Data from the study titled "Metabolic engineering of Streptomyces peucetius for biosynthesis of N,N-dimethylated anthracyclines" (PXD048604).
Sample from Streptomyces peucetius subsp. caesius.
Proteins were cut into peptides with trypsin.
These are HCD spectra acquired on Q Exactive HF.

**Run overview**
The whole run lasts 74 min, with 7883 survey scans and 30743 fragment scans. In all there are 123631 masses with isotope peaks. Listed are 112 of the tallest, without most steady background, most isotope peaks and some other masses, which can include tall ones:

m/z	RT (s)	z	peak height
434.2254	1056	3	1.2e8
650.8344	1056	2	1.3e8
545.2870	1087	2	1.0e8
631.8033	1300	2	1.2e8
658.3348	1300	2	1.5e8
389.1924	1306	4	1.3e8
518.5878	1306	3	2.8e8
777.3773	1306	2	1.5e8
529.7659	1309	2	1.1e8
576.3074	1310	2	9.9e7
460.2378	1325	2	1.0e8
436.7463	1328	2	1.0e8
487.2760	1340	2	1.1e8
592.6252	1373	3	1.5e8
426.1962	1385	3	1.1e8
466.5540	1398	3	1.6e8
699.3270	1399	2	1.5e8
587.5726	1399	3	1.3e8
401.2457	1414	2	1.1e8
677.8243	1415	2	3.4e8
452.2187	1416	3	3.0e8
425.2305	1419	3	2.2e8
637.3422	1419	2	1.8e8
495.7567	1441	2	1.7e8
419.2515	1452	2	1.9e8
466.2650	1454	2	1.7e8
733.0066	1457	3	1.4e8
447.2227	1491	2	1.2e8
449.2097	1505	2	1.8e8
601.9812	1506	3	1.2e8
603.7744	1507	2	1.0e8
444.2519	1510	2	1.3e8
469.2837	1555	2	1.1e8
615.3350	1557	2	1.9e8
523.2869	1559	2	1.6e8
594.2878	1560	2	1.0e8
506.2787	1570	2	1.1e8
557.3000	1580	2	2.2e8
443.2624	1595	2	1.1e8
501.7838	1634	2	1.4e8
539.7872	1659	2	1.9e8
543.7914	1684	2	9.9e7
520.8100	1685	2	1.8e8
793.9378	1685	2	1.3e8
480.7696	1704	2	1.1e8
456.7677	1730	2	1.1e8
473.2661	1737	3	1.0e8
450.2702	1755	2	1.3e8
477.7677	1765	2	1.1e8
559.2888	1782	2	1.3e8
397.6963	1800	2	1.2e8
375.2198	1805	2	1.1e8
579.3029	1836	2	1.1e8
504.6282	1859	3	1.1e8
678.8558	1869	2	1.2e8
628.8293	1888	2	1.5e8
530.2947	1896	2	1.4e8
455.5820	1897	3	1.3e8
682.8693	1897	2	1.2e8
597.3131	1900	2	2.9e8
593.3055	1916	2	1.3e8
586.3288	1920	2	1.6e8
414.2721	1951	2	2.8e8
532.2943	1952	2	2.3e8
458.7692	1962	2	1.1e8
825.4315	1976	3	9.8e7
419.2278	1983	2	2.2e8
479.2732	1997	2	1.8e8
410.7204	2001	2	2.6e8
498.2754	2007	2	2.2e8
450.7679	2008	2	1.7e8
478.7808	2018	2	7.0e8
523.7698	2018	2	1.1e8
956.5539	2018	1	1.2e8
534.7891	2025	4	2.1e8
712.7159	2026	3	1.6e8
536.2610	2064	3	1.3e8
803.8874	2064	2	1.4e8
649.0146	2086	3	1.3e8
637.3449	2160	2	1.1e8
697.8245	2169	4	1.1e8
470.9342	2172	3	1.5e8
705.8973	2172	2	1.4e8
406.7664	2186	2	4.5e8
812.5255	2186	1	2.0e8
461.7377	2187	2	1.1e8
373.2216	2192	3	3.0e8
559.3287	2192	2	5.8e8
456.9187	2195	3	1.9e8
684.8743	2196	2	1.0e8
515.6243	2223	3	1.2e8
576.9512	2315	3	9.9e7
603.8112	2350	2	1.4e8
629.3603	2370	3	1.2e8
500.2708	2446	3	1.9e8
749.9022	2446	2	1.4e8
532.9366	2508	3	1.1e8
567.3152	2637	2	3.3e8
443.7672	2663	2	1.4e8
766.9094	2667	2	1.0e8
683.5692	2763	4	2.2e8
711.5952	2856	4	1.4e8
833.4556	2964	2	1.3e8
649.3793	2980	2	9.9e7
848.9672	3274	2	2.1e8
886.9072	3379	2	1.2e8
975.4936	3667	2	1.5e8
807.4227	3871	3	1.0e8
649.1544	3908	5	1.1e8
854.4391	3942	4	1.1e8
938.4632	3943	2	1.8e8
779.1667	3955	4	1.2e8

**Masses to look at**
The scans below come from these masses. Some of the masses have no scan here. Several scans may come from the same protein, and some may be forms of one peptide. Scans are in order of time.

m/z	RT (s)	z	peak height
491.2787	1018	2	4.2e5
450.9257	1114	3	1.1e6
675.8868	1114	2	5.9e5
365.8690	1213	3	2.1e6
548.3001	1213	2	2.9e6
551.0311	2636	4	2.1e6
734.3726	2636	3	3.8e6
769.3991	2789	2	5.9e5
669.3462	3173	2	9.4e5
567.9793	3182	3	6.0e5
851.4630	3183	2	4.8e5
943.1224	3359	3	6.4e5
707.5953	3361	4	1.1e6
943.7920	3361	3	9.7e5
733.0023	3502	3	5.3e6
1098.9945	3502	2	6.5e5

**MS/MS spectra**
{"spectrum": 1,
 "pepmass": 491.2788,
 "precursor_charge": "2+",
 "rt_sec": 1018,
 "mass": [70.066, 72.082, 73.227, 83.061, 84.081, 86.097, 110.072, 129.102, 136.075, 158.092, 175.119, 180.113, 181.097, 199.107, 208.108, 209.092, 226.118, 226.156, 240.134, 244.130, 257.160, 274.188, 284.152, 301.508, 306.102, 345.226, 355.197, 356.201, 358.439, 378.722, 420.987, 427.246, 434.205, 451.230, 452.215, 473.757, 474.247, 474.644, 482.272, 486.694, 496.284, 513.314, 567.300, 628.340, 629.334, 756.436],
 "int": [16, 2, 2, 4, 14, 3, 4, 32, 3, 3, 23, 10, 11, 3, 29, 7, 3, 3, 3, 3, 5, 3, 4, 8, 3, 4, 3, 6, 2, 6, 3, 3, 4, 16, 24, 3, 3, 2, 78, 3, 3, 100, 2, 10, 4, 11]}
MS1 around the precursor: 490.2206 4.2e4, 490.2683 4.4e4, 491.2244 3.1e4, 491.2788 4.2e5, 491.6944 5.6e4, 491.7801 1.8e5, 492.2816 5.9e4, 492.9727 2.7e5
Candidate: QPKDPAAVR
Probability correct: 0.99
Protein: Uncharacterized protein (OGH68_18175, A0ABY6I883)
Assignments: 175.119 [y1], 274.188 [y2], 345.226 [y3], 513.314 [y5], 257.160 [y5^2], 628.340 [y6], 756.436 [y7], 378.722 [y7^2], 427.246 [y8^2], 226.118 [b2], 158.092 [y1-NH3], 496.284 [y5-NH3], 208.108 [b2-H2O], 209.092 [b2-NH3], 451.230 [b4-H2O], 452.215 [b4-NH3], 482.272 [parent-H2O^2], 226.156 [int PK], 240.134 [int PAA], 244.130 [int KD], 70.066 [imm P], 72.082 [imm V], 84.081 [imm K-NH3]

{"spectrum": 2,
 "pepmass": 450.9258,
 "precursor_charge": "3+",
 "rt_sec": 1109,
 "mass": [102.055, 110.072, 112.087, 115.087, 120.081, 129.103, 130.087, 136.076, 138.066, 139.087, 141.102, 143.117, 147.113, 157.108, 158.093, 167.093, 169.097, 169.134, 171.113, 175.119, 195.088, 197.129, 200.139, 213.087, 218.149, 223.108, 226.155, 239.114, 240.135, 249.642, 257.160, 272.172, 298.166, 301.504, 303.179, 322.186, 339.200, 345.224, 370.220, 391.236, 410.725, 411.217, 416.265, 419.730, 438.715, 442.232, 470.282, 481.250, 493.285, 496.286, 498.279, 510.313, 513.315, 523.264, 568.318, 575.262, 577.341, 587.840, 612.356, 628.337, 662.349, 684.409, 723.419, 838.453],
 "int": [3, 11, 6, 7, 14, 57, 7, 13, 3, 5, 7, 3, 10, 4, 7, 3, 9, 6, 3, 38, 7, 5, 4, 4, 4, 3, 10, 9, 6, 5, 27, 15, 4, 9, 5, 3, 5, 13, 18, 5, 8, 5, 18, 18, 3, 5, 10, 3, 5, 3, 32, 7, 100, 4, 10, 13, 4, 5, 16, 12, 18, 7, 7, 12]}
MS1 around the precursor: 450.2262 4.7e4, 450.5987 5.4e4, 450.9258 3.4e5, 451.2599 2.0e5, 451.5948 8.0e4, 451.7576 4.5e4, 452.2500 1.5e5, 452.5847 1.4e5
Compared with scan 1, this peptide measures about 369.21 Da heavier. Shared peaks include that scan's y1, y3, y5, y5^2 and y6.
Candidate: GGVRQPKDPAAVR
Probability correct: 0.99
Protein: Uncharacterized protein (OGH68_18175, A0ABY6I883)
Assignments: 175.119 [y1], 345.224 [y3], 416.265 [y4], 513.315 [y5], 257.160 [y5^2], 628.337 [y6], 370.220 [b4], 498.279 [b5], 249.642 [b5^2], 298.166 [b6^2], 723.419 [b7], 838.453 [b8], 419.730 [b8^2], 157.108 [y1-H2O], 158.093 [y1-NH3], 496.286 [y5-NH3], 481.250 [b5-NH3], 410.725 [b8-H2O^2], 411.217 [b8-NH3^2], 470.282 [a5], 141.102 [int PA-CO], 143.117 [int AV-CO], 169.097 [int PA], 171.113 [int AV], 213.087 [int DP], 226.155 [int PK], 240.135 [int PAA], 339.200 [int PAAV], 510.313 [int RQPK], 112.087 [imm R-NH3]

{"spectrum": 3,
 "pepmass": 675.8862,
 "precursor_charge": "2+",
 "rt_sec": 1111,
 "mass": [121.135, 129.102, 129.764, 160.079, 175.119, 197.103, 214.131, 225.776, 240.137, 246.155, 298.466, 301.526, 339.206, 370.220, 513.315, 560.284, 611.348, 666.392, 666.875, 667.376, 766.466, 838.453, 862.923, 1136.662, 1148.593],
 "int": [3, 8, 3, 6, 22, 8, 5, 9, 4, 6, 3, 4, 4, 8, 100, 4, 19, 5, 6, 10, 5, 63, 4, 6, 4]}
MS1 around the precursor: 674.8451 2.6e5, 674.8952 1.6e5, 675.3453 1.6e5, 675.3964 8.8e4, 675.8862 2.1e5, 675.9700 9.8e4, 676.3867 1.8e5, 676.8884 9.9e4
Same neutral mass as scan 2, in a different charge state and at about the same time. The peaks in common include that scan's b4, b8, y1 and y5.
Candidate: GGVRQPKDPAAVR
Probability correct: 0.90
Protein: Uncharacterized protein (OGH68_18175, A0ABY6I883)
Assignments: 175.119 [y1], 513.315 [y5], 370.220 [b4], 838.453 [b8], 666.875 [parent-H2O^2], 667.376 [parent-NH3^2], 339.206 [int PAAV]

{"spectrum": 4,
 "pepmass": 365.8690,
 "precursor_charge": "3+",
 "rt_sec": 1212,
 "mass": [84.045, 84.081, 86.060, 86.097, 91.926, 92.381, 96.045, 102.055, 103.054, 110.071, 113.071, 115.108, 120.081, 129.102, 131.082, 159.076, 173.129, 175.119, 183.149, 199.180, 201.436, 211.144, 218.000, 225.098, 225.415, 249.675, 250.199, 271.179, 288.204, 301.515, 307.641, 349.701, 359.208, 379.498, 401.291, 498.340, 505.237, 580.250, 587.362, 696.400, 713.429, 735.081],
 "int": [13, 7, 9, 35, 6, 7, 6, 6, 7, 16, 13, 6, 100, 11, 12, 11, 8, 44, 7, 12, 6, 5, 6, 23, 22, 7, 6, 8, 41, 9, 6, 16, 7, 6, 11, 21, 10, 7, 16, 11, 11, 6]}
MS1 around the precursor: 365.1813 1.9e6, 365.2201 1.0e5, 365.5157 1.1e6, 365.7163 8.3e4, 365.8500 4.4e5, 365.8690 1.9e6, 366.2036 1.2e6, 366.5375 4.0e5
Candidate: GTSHSQPIIR
Probability correct: 0.99
Protein: Uncharacterized protein (OGH68_18175, A0ABY6I883)
Assignments: 175.119 [y1], 288.204 [y2], 401.291 [y3], 498.340 [y4], 249.675 [y4^2], 713.429 [y6], 159.076 [b2], 271.179 [y2-NH3], 696.400 [y6-NH3], 580.250 [b6-H2O], 131.082 [a2], 84.045 [imm Q-NH3], 86.097 [imm L/I], 110.071 [imm H]

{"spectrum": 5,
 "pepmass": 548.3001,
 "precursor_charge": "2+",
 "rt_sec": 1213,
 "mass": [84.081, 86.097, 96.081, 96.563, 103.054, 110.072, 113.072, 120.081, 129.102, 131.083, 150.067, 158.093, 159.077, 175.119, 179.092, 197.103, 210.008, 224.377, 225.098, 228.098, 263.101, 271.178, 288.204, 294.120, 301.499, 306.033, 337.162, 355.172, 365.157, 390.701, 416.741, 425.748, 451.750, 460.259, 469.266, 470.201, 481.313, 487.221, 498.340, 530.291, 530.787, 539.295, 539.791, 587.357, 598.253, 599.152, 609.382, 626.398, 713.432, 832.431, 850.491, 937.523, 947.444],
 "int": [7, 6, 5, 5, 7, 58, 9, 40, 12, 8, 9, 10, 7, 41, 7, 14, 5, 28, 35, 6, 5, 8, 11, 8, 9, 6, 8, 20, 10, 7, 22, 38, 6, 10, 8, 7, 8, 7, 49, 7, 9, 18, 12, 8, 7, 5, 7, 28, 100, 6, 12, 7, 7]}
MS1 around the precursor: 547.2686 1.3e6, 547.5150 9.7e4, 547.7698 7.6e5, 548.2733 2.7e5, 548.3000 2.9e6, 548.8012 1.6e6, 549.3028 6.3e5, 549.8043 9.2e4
The same neutral mass as scan 4, in a different charge state and at about the same time. Shared peaks include that scan's b2, y1, y2, y4 and y6.
Candidate: GTSHSQPIIR
Probability correct: 0.99
Protein: Uncharacterized protein (OGH68_18175, A0ABY6I883)
Assignments: 175.119 [y1], 288.204 [y2], 498.340 [y4], 626.398 [y5], 713.432 [y6], 850.491 [y7], 425.748 [y7^2], 937.523 [y8], 469.266 [y8^2], 159.077 [b2], 470.201 [b5], 598.253 [b6], 158.093 [y1-NH3], 271.178 [y2-NH3], 481.313 [y4-NH3], 416.741 [y7-H2O^2], 460.259 [y8-H2O^2], 228.098 [b3-H2O], 365.157 [b4-H2O], 131.083 [a2], 539.295 [parent-H2O^2], 539.791 [parent-NH3^2], 197.103 [int SH-CO], 225.098 [int SH], 86.097 [imm L/I], 110.072 [imm H]

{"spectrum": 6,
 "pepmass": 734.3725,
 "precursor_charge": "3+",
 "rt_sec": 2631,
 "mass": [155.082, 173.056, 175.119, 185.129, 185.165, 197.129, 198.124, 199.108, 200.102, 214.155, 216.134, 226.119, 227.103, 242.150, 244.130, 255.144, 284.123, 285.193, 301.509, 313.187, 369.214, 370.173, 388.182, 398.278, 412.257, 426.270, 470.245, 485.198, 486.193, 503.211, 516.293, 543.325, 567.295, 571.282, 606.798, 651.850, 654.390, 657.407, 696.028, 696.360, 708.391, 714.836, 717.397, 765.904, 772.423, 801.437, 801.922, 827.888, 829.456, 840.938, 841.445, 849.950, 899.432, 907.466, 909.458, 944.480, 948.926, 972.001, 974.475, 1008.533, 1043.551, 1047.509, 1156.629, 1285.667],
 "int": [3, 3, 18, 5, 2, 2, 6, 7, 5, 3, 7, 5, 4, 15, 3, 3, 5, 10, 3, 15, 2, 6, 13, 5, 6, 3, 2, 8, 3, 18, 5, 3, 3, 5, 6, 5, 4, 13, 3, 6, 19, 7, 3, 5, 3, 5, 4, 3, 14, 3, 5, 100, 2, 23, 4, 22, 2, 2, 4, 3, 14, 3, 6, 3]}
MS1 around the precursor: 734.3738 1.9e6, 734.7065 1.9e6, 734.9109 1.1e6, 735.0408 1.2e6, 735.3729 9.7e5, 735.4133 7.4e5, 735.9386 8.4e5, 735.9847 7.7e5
Candidate: DGSKDPADLAAEFGRQPSAIR
Probability correct: 0.99
Protein: Uncharacterized protein (OGH68_18175, A0ABY6I883)
Assignments: 175.119 [y1], 543.325 [y5], 516.293 [y9^2], 651.850 [y12^2], 708.391 [y13^2], 765.904 [y14^2], 801.437 [y15^2], 849.950 [y16^2], 907.466 [y17^2], 1043.551 [y20^2], 696.028 [y20^3], 173.056 [b2], 388.182 [b4], 503.211 [b5], 1285.667 [y12-NH3], 840.938 [y16-H2O^2], 841.445 [y16-NH3^2], 370.173 [b4-H2O], 485.198 [b5-H2O], 185.129 [int LA], 198.124 [int QP-CO], 216.134 [int SK], 226.119 [int QP], 244.130 [int KD], 284.123 [int DPA], 369.214 [int PSAI], 696.360 [y20^3 13C]

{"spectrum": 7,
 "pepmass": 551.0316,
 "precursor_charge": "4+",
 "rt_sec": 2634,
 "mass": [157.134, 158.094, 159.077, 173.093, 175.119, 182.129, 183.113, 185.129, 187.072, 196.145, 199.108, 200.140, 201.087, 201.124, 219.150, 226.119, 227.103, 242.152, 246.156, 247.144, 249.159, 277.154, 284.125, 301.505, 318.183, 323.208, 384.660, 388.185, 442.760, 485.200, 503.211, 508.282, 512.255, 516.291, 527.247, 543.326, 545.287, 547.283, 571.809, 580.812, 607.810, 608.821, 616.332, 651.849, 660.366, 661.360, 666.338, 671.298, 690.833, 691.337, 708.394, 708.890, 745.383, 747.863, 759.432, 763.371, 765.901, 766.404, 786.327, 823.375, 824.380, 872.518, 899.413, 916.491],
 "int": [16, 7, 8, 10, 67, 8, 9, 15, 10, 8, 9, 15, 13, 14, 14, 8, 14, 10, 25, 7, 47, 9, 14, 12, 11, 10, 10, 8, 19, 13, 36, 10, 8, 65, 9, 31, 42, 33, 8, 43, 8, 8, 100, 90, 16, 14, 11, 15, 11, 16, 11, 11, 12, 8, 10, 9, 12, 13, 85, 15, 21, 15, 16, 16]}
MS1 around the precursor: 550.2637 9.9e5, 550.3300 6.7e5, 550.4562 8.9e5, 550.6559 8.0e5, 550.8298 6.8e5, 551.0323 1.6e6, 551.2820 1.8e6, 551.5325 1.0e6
Same neutral mass as scan 6, at another charge and at about the same time. The peaks in common include that scan's b4, b5, y1, y5, y9^2, y12^2, y13^2 and y14^2.
Candidate: DGSKDPADLAAEFGRQPSAIR
Probability correct: 0.99
Protein: Uncharacterized protein (OGH68_18175, A0ABY6I883)
Assignments: 175.119 [y1], 543.326 [y5], 442.760 [y8^2], 516.291 [y9^2], 580.812 [y10^2], 616.332 [y11^2], 651.849 [y12^2], 708.394 [y13^2], 765.901 [y14^2], 388.185 [b4], 503.211 [b5], 671.298 [b7], 786.327 [b8], 899.413 [b9], 158.094 [y1-NH3], 571.809 [y10-H2O^2], 485.200 [b5-H2O], 384.660 [b8-H2O^2], 157.134 [int LA-CO], 159.077 [int SA], 173.093 [int AE-CO], 185.129 [int LA], 187.072 [int AD], 201.087 [int AE], 226.119 [int QP], 284.125 [int DPA], 708.890 [y13^2 13C], 766.404 [y14^2 13C]

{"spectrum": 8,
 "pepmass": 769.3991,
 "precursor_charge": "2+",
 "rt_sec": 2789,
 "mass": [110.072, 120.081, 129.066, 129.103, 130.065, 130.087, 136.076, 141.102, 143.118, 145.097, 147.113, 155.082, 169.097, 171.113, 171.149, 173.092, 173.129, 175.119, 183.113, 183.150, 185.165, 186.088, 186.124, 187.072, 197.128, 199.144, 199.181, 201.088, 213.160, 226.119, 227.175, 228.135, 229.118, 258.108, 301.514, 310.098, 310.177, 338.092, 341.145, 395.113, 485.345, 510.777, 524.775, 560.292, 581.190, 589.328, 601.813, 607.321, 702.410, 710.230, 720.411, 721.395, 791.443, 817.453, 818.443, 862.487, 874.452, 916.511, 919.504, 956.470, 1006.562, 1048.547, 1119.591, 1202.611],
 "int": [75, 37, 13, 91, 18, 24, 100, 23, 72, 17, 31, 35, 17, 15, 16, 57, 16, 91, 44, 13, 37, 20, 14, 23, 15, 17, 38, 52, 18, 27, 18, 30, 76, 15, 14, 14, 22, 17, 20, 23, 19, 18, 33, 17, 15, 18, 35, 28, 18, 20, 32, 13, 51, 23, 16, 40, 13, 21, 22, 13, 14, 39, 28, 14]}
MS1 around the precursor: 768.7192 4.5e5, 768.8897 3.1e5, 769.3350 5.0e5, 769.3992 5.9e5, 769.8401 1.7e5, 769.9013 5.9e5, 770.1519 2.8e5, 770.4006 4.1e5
Candidate: [Carbamidomethyl]-LGLEHLAAGEATAEV
Probability correct: 0.55
Runners-up: LGLEH[Carbamidomethyl]LAAGEATAEV (confidence 0.25); LGLE[Carbamidomethyl]HLAAGEATAEV (confidence 0.05); something else (confidence 0.15)
Same sequence; the site is what is uncertain.
Protein: Uncharacterized protein (OGH68_18175, A0ABY6I883)
Assignments (top candidate): 171.113 [b1], 228.135 [b2], 607.321 [b5], 720.411 [b6], 791.443 [b7], 862.487 [b8], 919.504 [b9], 1048.547 [b10], 524.775 [b10^2], 1119.591 [b11], 560.292 [b11^2], 229.118 [y2-H2O], 1202.611 [b12-H2O], 601.813 [b12-H2O^2], 143.118 [a1], 258.108 [int AGE], 110.072 [imm H]

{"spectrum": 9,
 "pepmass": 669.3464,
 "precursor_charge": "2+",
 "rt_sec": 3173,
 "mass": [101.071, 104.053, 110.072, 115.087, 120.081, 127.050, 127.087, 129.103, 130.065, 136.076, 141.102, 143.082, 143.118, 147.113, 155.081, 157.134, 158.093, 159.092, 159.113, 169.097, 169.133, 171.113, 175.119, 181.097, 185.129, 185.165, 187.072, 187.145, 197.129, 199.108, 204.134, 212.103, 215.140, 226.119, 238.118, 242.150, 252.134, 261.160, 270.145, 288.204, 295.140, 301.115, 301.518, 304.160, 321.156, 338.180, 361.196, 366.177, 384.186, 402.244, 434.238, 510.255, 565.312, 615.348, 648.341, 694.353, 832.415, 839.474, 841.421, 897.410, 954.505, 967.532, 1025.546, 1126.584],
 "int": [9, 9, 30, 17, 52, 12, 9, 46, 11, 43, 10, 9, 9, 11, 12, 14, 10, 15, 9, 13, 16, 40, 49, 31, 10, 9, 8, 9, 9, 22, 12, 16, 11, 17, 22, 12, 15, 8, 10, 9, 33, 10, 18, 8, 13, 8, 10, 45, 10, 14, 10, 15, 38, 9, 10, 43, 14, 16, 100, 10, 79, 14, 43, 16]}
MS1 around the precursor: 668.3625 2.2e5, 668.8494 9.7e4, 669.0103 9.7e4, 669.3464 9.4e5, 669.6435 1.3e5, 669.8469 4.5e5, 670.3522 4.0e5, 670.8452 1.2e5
Candidate: GGPTALFEYGGLR
Probability correct: 0.99
Assignments: 175.119 [y1], 288.204 [y2], 402.244 [y4], 565.312 [y5], 694.353 [y6], 841.421 [y7], 954.505 [y8], 1025.546 [y9], 1126.584 [y10], 212.103 [b3], 384.186 [b5], 158.093 [y1-NH3], 295.140 [b4-H2O], 366.177 [b5-H2O], 127.087 [int GP-CO], 143.118 [int GL-CO], 155.081 [int GP], 157.134 [int AL-CO], 171.113 [int GL], 181.097 [int PT-H2O], 185.129 [int AL], 199.108 [int PT], 252.134 [int PTA-H2O], 261.160 [int LF], 270.145 [int PTA], 120.081 [imm F], 136.076 [imm Y]

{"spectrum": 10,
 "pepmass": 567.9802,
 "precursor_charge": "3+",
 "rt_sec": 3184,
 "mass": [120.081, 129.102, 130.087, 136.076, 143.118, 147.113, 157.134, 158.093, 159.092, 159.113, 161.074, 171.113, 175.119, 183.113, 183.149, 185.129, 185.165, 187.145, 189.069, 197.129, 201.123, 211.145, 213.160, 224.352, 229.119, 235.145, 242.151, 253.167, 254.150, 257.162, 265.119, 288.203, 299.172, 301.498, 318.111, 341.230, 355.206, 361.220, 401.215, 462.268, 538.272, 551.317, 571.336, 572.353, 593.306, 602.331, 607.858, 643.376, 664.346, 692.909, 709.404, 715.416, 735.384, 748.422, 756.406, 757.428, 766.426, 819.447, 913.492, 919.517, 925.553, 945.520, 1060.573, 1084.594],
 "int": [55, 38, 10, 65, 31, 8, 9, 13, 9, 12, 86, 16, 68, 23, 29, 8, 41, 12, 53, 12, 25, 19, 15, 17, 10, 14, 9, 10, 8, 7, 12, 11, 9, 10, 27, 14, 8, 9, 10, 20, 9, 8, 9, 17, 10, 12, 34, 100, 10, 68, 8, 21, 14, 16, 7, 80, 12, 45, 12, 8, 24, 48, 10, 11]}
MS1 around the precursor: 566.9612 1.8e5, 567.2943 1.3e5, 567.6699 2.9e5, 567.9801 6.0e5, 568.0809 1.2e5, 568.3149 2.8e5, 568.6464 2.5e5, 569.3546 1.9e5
Candidate: GMEVAIRPLAAMTSVR
Probability correct: 0.99
Assignments: 175.119 [y1], 361.220 [y3], 462.268 [y4], 593.306 [y5], 664.346 [y6], 735.384 [y7], 945.520 [y9], 551.317 [y10^2], 607.858 [y11^2], 643.376 [y12^2], 692.909 [y13^2], 757.428 [y14^2], 189.069 [b2], 318.111 [b3], 158.093 [y1-NH3], 257.162 [y2-NH3], 1084.594 [y10-NH3], 748.422 [y14-H2O^2], 161.074 [a2], 143.118 [int VA-CO], 157.134 [int AI-CO], 171.113 [int VA], 183.149 [int PL-CO], 185.129 [int AI], 201.123 [int EV-CO], 211.145 [int PL], 229.119 [int EV], 341.230 [int AIR]

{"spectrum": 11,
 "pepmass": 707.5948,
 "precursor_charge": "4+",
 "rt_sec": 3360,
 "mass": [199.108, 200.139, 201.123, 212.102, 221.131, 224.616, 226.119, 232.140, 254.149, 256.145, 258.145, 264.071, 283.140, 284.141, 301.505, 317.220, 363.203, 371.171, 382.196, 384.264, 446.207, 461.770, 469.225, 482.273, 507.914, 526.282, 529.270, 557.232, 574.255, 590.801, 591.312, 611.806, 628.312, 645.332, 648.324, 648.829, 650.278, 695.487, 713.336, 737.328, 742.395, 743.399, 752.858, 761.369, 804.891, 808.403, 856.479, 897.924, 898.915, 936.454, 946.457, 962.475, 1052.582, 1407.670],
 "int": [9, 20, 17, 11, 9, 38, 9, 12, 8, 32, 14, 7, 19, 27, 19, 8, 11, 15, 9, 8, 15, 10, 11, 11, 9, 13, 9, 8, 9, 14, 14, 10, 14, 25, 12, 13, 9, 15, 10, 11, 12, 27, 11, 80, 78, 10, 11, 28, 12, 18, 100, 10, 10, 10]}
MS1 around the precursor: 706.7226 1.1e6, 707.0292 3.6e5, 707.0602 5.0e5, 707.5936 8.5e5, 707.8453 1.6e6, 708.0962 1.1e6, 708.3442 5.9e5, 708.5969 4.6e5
Candidate: AKYPNAYQPWSPEDEERLLAMYR
Probability correct: 0.99
Protein: Uncharacterized protein (OGH68_18175, A0ABY6I883)
Assignments: 469.225 [y3], 461.770 [y7^2], 526.282 [y8^2], 590.801 [y9^2], 648.324 [y10^2], 761.369 [y12^2], 507.914 [y12^3], 804.891 [y13^2], 897.924 [y14^2], 946.457 [y15^2], 200.139 [b2], 363.203 [b3], 645.332 [b6], 808.403 [b7], 936.454 [b8], 1407.670 [y11-NH3], 752.858 [y12-NH3^2], 628.312 [b6-NH3], 212.102 [int PN], 226.119 [int QP], 256.145 [int PW-CO], 283.140 [int PNA], 284.141 [int PW], 371.171 [int PWS], 648.829 [y10^2 13C]

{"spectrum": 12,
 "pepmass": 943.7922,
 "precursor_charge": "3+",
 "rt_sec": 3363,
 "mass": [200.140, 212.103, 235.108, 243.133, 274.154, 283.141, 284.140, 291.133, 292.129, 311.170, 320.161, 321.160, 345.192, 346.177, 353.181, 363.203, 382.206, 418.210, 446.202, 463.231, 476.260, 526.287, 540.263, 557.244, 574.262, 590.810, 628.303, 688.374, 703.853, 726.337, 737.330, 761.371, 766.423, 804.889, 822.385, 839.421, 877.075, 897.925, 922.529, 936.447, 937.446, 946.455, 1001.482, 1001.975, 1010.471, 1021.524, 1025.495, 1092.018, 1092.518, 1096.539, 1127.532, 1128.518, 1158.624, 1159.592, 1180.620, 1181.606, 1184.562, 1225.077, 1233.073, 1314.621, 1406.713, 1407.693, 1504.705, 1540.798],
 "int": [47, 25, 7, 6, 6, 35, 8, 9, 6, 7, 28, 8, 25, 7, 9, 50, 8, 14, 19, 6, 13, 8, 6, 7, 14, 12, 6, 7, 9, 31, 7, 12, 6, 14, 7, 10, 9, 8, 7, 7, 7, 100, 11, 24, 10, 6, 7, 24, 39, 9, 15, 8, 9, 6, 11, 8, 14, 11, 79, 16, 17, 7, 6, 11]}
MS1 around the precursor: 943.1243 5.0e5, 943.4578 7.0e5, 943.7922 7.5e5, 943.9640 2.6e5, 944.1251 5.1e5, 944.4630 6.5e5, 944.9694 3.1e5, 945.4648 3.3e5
Candidate: AKYPNAYQPWSPEDEERLLAMYR with an M+2 precursor
Probability correct: 0.99
Protein: Uncharacterized protein (OGH68_18175, A0ABY6I883)
Assignments: 540.263 [y4], 766.423 [y6], 922.529 [y7], 526.287 [y8^2], 1180.620 [y9], 590.810 [y9^2], 761.371 [y12^2], 804.889 [y13^2], 897.925 [y14^2], 946.455 [y15^2], 1010.471 [y16^2], 1092.018 [y17^2], 1127.532 [y18^2], 1184.562 [y19^2], 1233.073 [y20^2], 822.385 [y20^3], 1314.621 [y21^2], 200.140 [b2], 363.203 [b3], 936.447 [b8], 321.160 [y2-NH3], 703.853 [y11-H2O^2], 1504.705 [y12-NH3], 1001.482 [y16-H2O^2], 1001.975 [y16-NH3^2], 345.192 [b3-H2O], 346.177 [b3-NH3], 628.303 [b6-NH3], 937.446 [parent-NH3^3], 212.103 [int PN], 235.108 [int AY], 283.141 [int PNA], 284.140 [int PW], 292.129 [int YQ], 446.202 [int YPNA], 574.262 [int PNAYQ], 1092.518 [y17^2 13C]

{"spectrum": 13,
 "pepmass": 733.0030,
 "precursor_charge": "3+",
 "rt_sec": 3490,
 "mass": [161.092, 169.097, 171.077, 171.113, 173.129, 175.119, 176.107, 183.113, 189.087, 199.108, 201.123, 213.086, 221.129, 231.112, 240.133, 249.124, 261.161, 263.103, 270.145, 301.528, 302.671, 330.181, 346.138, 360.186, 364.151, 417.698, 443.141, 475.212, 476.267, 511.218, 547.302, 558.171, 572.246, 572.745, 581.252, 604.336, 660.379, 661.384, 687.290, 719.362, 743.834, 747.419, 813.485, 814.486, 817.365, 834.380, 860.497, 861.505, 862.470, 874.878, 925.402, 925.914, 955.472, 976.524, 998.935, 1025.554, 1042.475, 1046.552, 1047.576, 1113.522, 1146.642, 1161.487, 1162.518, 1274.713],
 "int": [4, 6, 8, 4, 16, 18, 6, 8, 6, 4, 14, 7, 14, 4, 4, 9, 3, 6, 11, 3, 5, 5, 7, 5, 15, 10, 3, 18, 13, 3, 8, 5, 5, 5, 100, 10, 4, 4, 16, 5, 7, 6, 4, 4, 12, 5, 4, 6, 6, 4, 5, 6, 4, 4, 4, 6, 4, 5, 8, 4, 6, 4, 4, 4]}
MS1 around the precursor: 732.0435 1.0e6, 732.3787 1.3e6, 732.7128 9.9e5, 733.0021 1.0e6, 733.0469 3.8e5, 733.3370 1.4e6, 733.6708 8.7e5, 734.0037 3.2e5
Candidate: VTFTDFLPDPDDDDC[Carbamidomethyl]LRR
Probability correct: 0.99
Protein: Uncharacterized protein (OGH68_18175, A0ABY6I883)
Assignments: 175.119 [y1], 604.336 [y4], 302.671 [y4^2], 719.362 [y5], 360.186 [y5^2], 834.380 [y6], 417.698 [y6^2], 475.212 [y7^2], 1161.487 [y9], 581.252 [y9^2], 687.290 [y11^2], 743.834 [y12^2], 817.365 [y13^2], 874.878 [y14^2], 925.402 [y15^2], 998.935 [y16^2], 201.123 [b2], 572.246 [y9-H2O^2], 572.745 [y9-NH3^2], 183.113 [b2-H2O], 330.181 [b3-H2O], 173.129 [a2], 213.086 [int PD], 221.129 [int TF-CO], 231.112 [int TF-H2O], 249.124 [int TF], 261.161 [int FL], 263.103 [int DF], 346.138 [int FTD-H2O], 364.151 [int FTD], 443.141 [int DPDD], 511.218 [int FTDF], 558.171 [int PDDDD]

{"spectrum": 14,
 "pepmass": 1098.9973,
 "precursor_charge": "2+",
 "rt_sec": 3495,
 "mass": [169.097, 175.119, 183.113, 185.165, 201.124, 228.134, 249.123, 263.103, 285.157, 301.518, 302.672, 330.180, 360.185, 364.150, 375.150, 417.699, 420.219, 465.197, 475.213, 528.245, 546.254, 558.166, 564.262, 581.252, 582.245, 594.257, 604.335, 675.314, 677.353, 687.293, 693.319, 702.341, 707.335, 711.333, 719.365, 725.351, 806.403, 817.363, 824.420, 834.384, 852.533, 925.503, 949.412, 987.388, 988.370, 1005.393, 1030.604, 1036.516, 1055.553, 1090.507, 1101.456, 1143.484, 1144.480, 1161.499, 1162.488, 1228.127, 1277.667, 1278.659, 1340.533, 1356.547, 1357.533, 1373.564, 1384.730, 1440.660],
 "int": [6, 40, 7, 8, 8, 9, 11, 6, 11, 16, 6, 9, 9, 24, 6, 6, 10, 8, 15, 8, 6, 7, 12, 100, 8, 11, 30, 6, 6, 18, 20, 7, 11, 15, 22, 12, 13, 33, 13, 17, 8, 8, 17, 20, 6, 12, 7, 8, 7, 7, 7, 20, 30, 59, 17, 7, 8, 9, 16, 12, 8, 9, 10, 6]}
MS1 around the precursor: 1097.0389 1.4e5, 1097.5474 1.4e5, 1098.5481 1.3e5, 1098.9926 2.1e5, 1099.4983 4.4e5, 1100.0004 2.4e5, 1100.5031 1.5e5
Same neutral mass as scan 13, in a different charge state and at about the same time. Shared peaks include that scan's y1, y4, y5, y6, y9, y9^2, y11^2 and y13^2.
Candidate: VTFTDFLPDPDDDDC[Carbamidomethyl]LRR
Probability correct: 0.99
Protein: Uncharacterized protein (OGH68_18175, A0ABY6I883)
Assignments: 175.119 [y1], 604.335 [y4], 719.365 [y5], 834.384 [y6], 949.412 [y7], 1161.499 [y9], 581.252 [y9^2], 1373.564 [y11], 687.293 [y11^2], 817.363 [y13^2], 201.124 [b2], 564.262 [b5], 711.333 [b6], 824.420 [b7], 1036.516 [b9], 702.341 [y5-NH3], 1143.484 [y9-H2O], 1144.480 [y9-NH3], 1356.547 [y11-NH3], 183.113 [b2-H2O], 330.180 [b3-H2O], 546.254 [b5-H2O], 693.319 [b6-H2O], 806.403 [b7-H2O], 249.123 [int TF], 263.103 [int DF], 364.150 [int FTD], 465.197 [int TFTD], 558.166 [int PDDDD]

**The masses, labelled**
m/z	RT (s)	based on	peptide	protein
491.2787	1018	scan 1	QPKDPAAVR	Uncharacterized protein (A0ABY6I883)
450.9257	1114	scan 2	GGVRQPKDPAAVR	Uncharacterized protein (A0ABY6I883)
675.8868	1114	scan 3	GGVRQPKDPAAVR	Uncharacterized protein (A0ABY6I883)
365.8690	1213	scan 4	GTSHSQPIIR	Uncharacterized protein (A0ABY6I883)
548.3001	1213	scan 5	GTSHSQPIIR	Uncharacterized protein (A0ABY6I883)
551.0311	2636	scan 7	DGSKDPADLAAEFGRQPSAIR	Uncharacterized protein (A0ABY6I883)
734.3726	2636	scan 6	DGSKDPADLAAEFGRQPSAIR	Uncharacterized protein (A0ABY6I883)
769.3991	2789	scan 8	[Carbamidomethyl]-LGLEHLAAGEATAEV (site uncertain)	Uncharacterized protein (A0ABY6I883)
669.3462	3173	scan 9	GGPTALFEYGGLR	-
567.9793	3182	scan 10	GMEVAIRPLAAMTSVR	-
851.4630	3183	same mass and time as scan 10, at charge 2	GMEVAIRPLAAMTSVR	-
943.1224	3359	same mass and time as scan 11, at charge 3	AKYPNAYQPWSPEDEERLLAMYR	Uncharacterized protein (A0ABY6I883)
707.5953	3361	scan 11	AKYPNAYQPWSPEDEERLLAMYR	Uncharacterized protein (A0ABY6I883)
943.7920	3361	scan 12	AKYPNAYQPWSPEDEERLLAMYR with an M+2 precursor	Uncharacterized protein (A0ABY6I883)
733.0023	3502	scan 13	VTFTDFLPDPDDDDC[Carbamidomethyl]LRR	Uncharacterized protein (A0ABY6I883)
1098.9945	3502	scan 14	VTFTDFLPDPDDDDC[Carbamidomethyl]LRR	Uncharacterized protein (A0ABY6I883)

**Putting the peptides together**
- Scans 1, 2, 3, 4, 5, 6, 7, 8, 11, 12, 13 and 14: 7 peptides of Uncharacterized protein (OGH68_18175, A0ABY6I883). These scans cover residues 2-29, 72-128 and 133-147 of its 147 residues.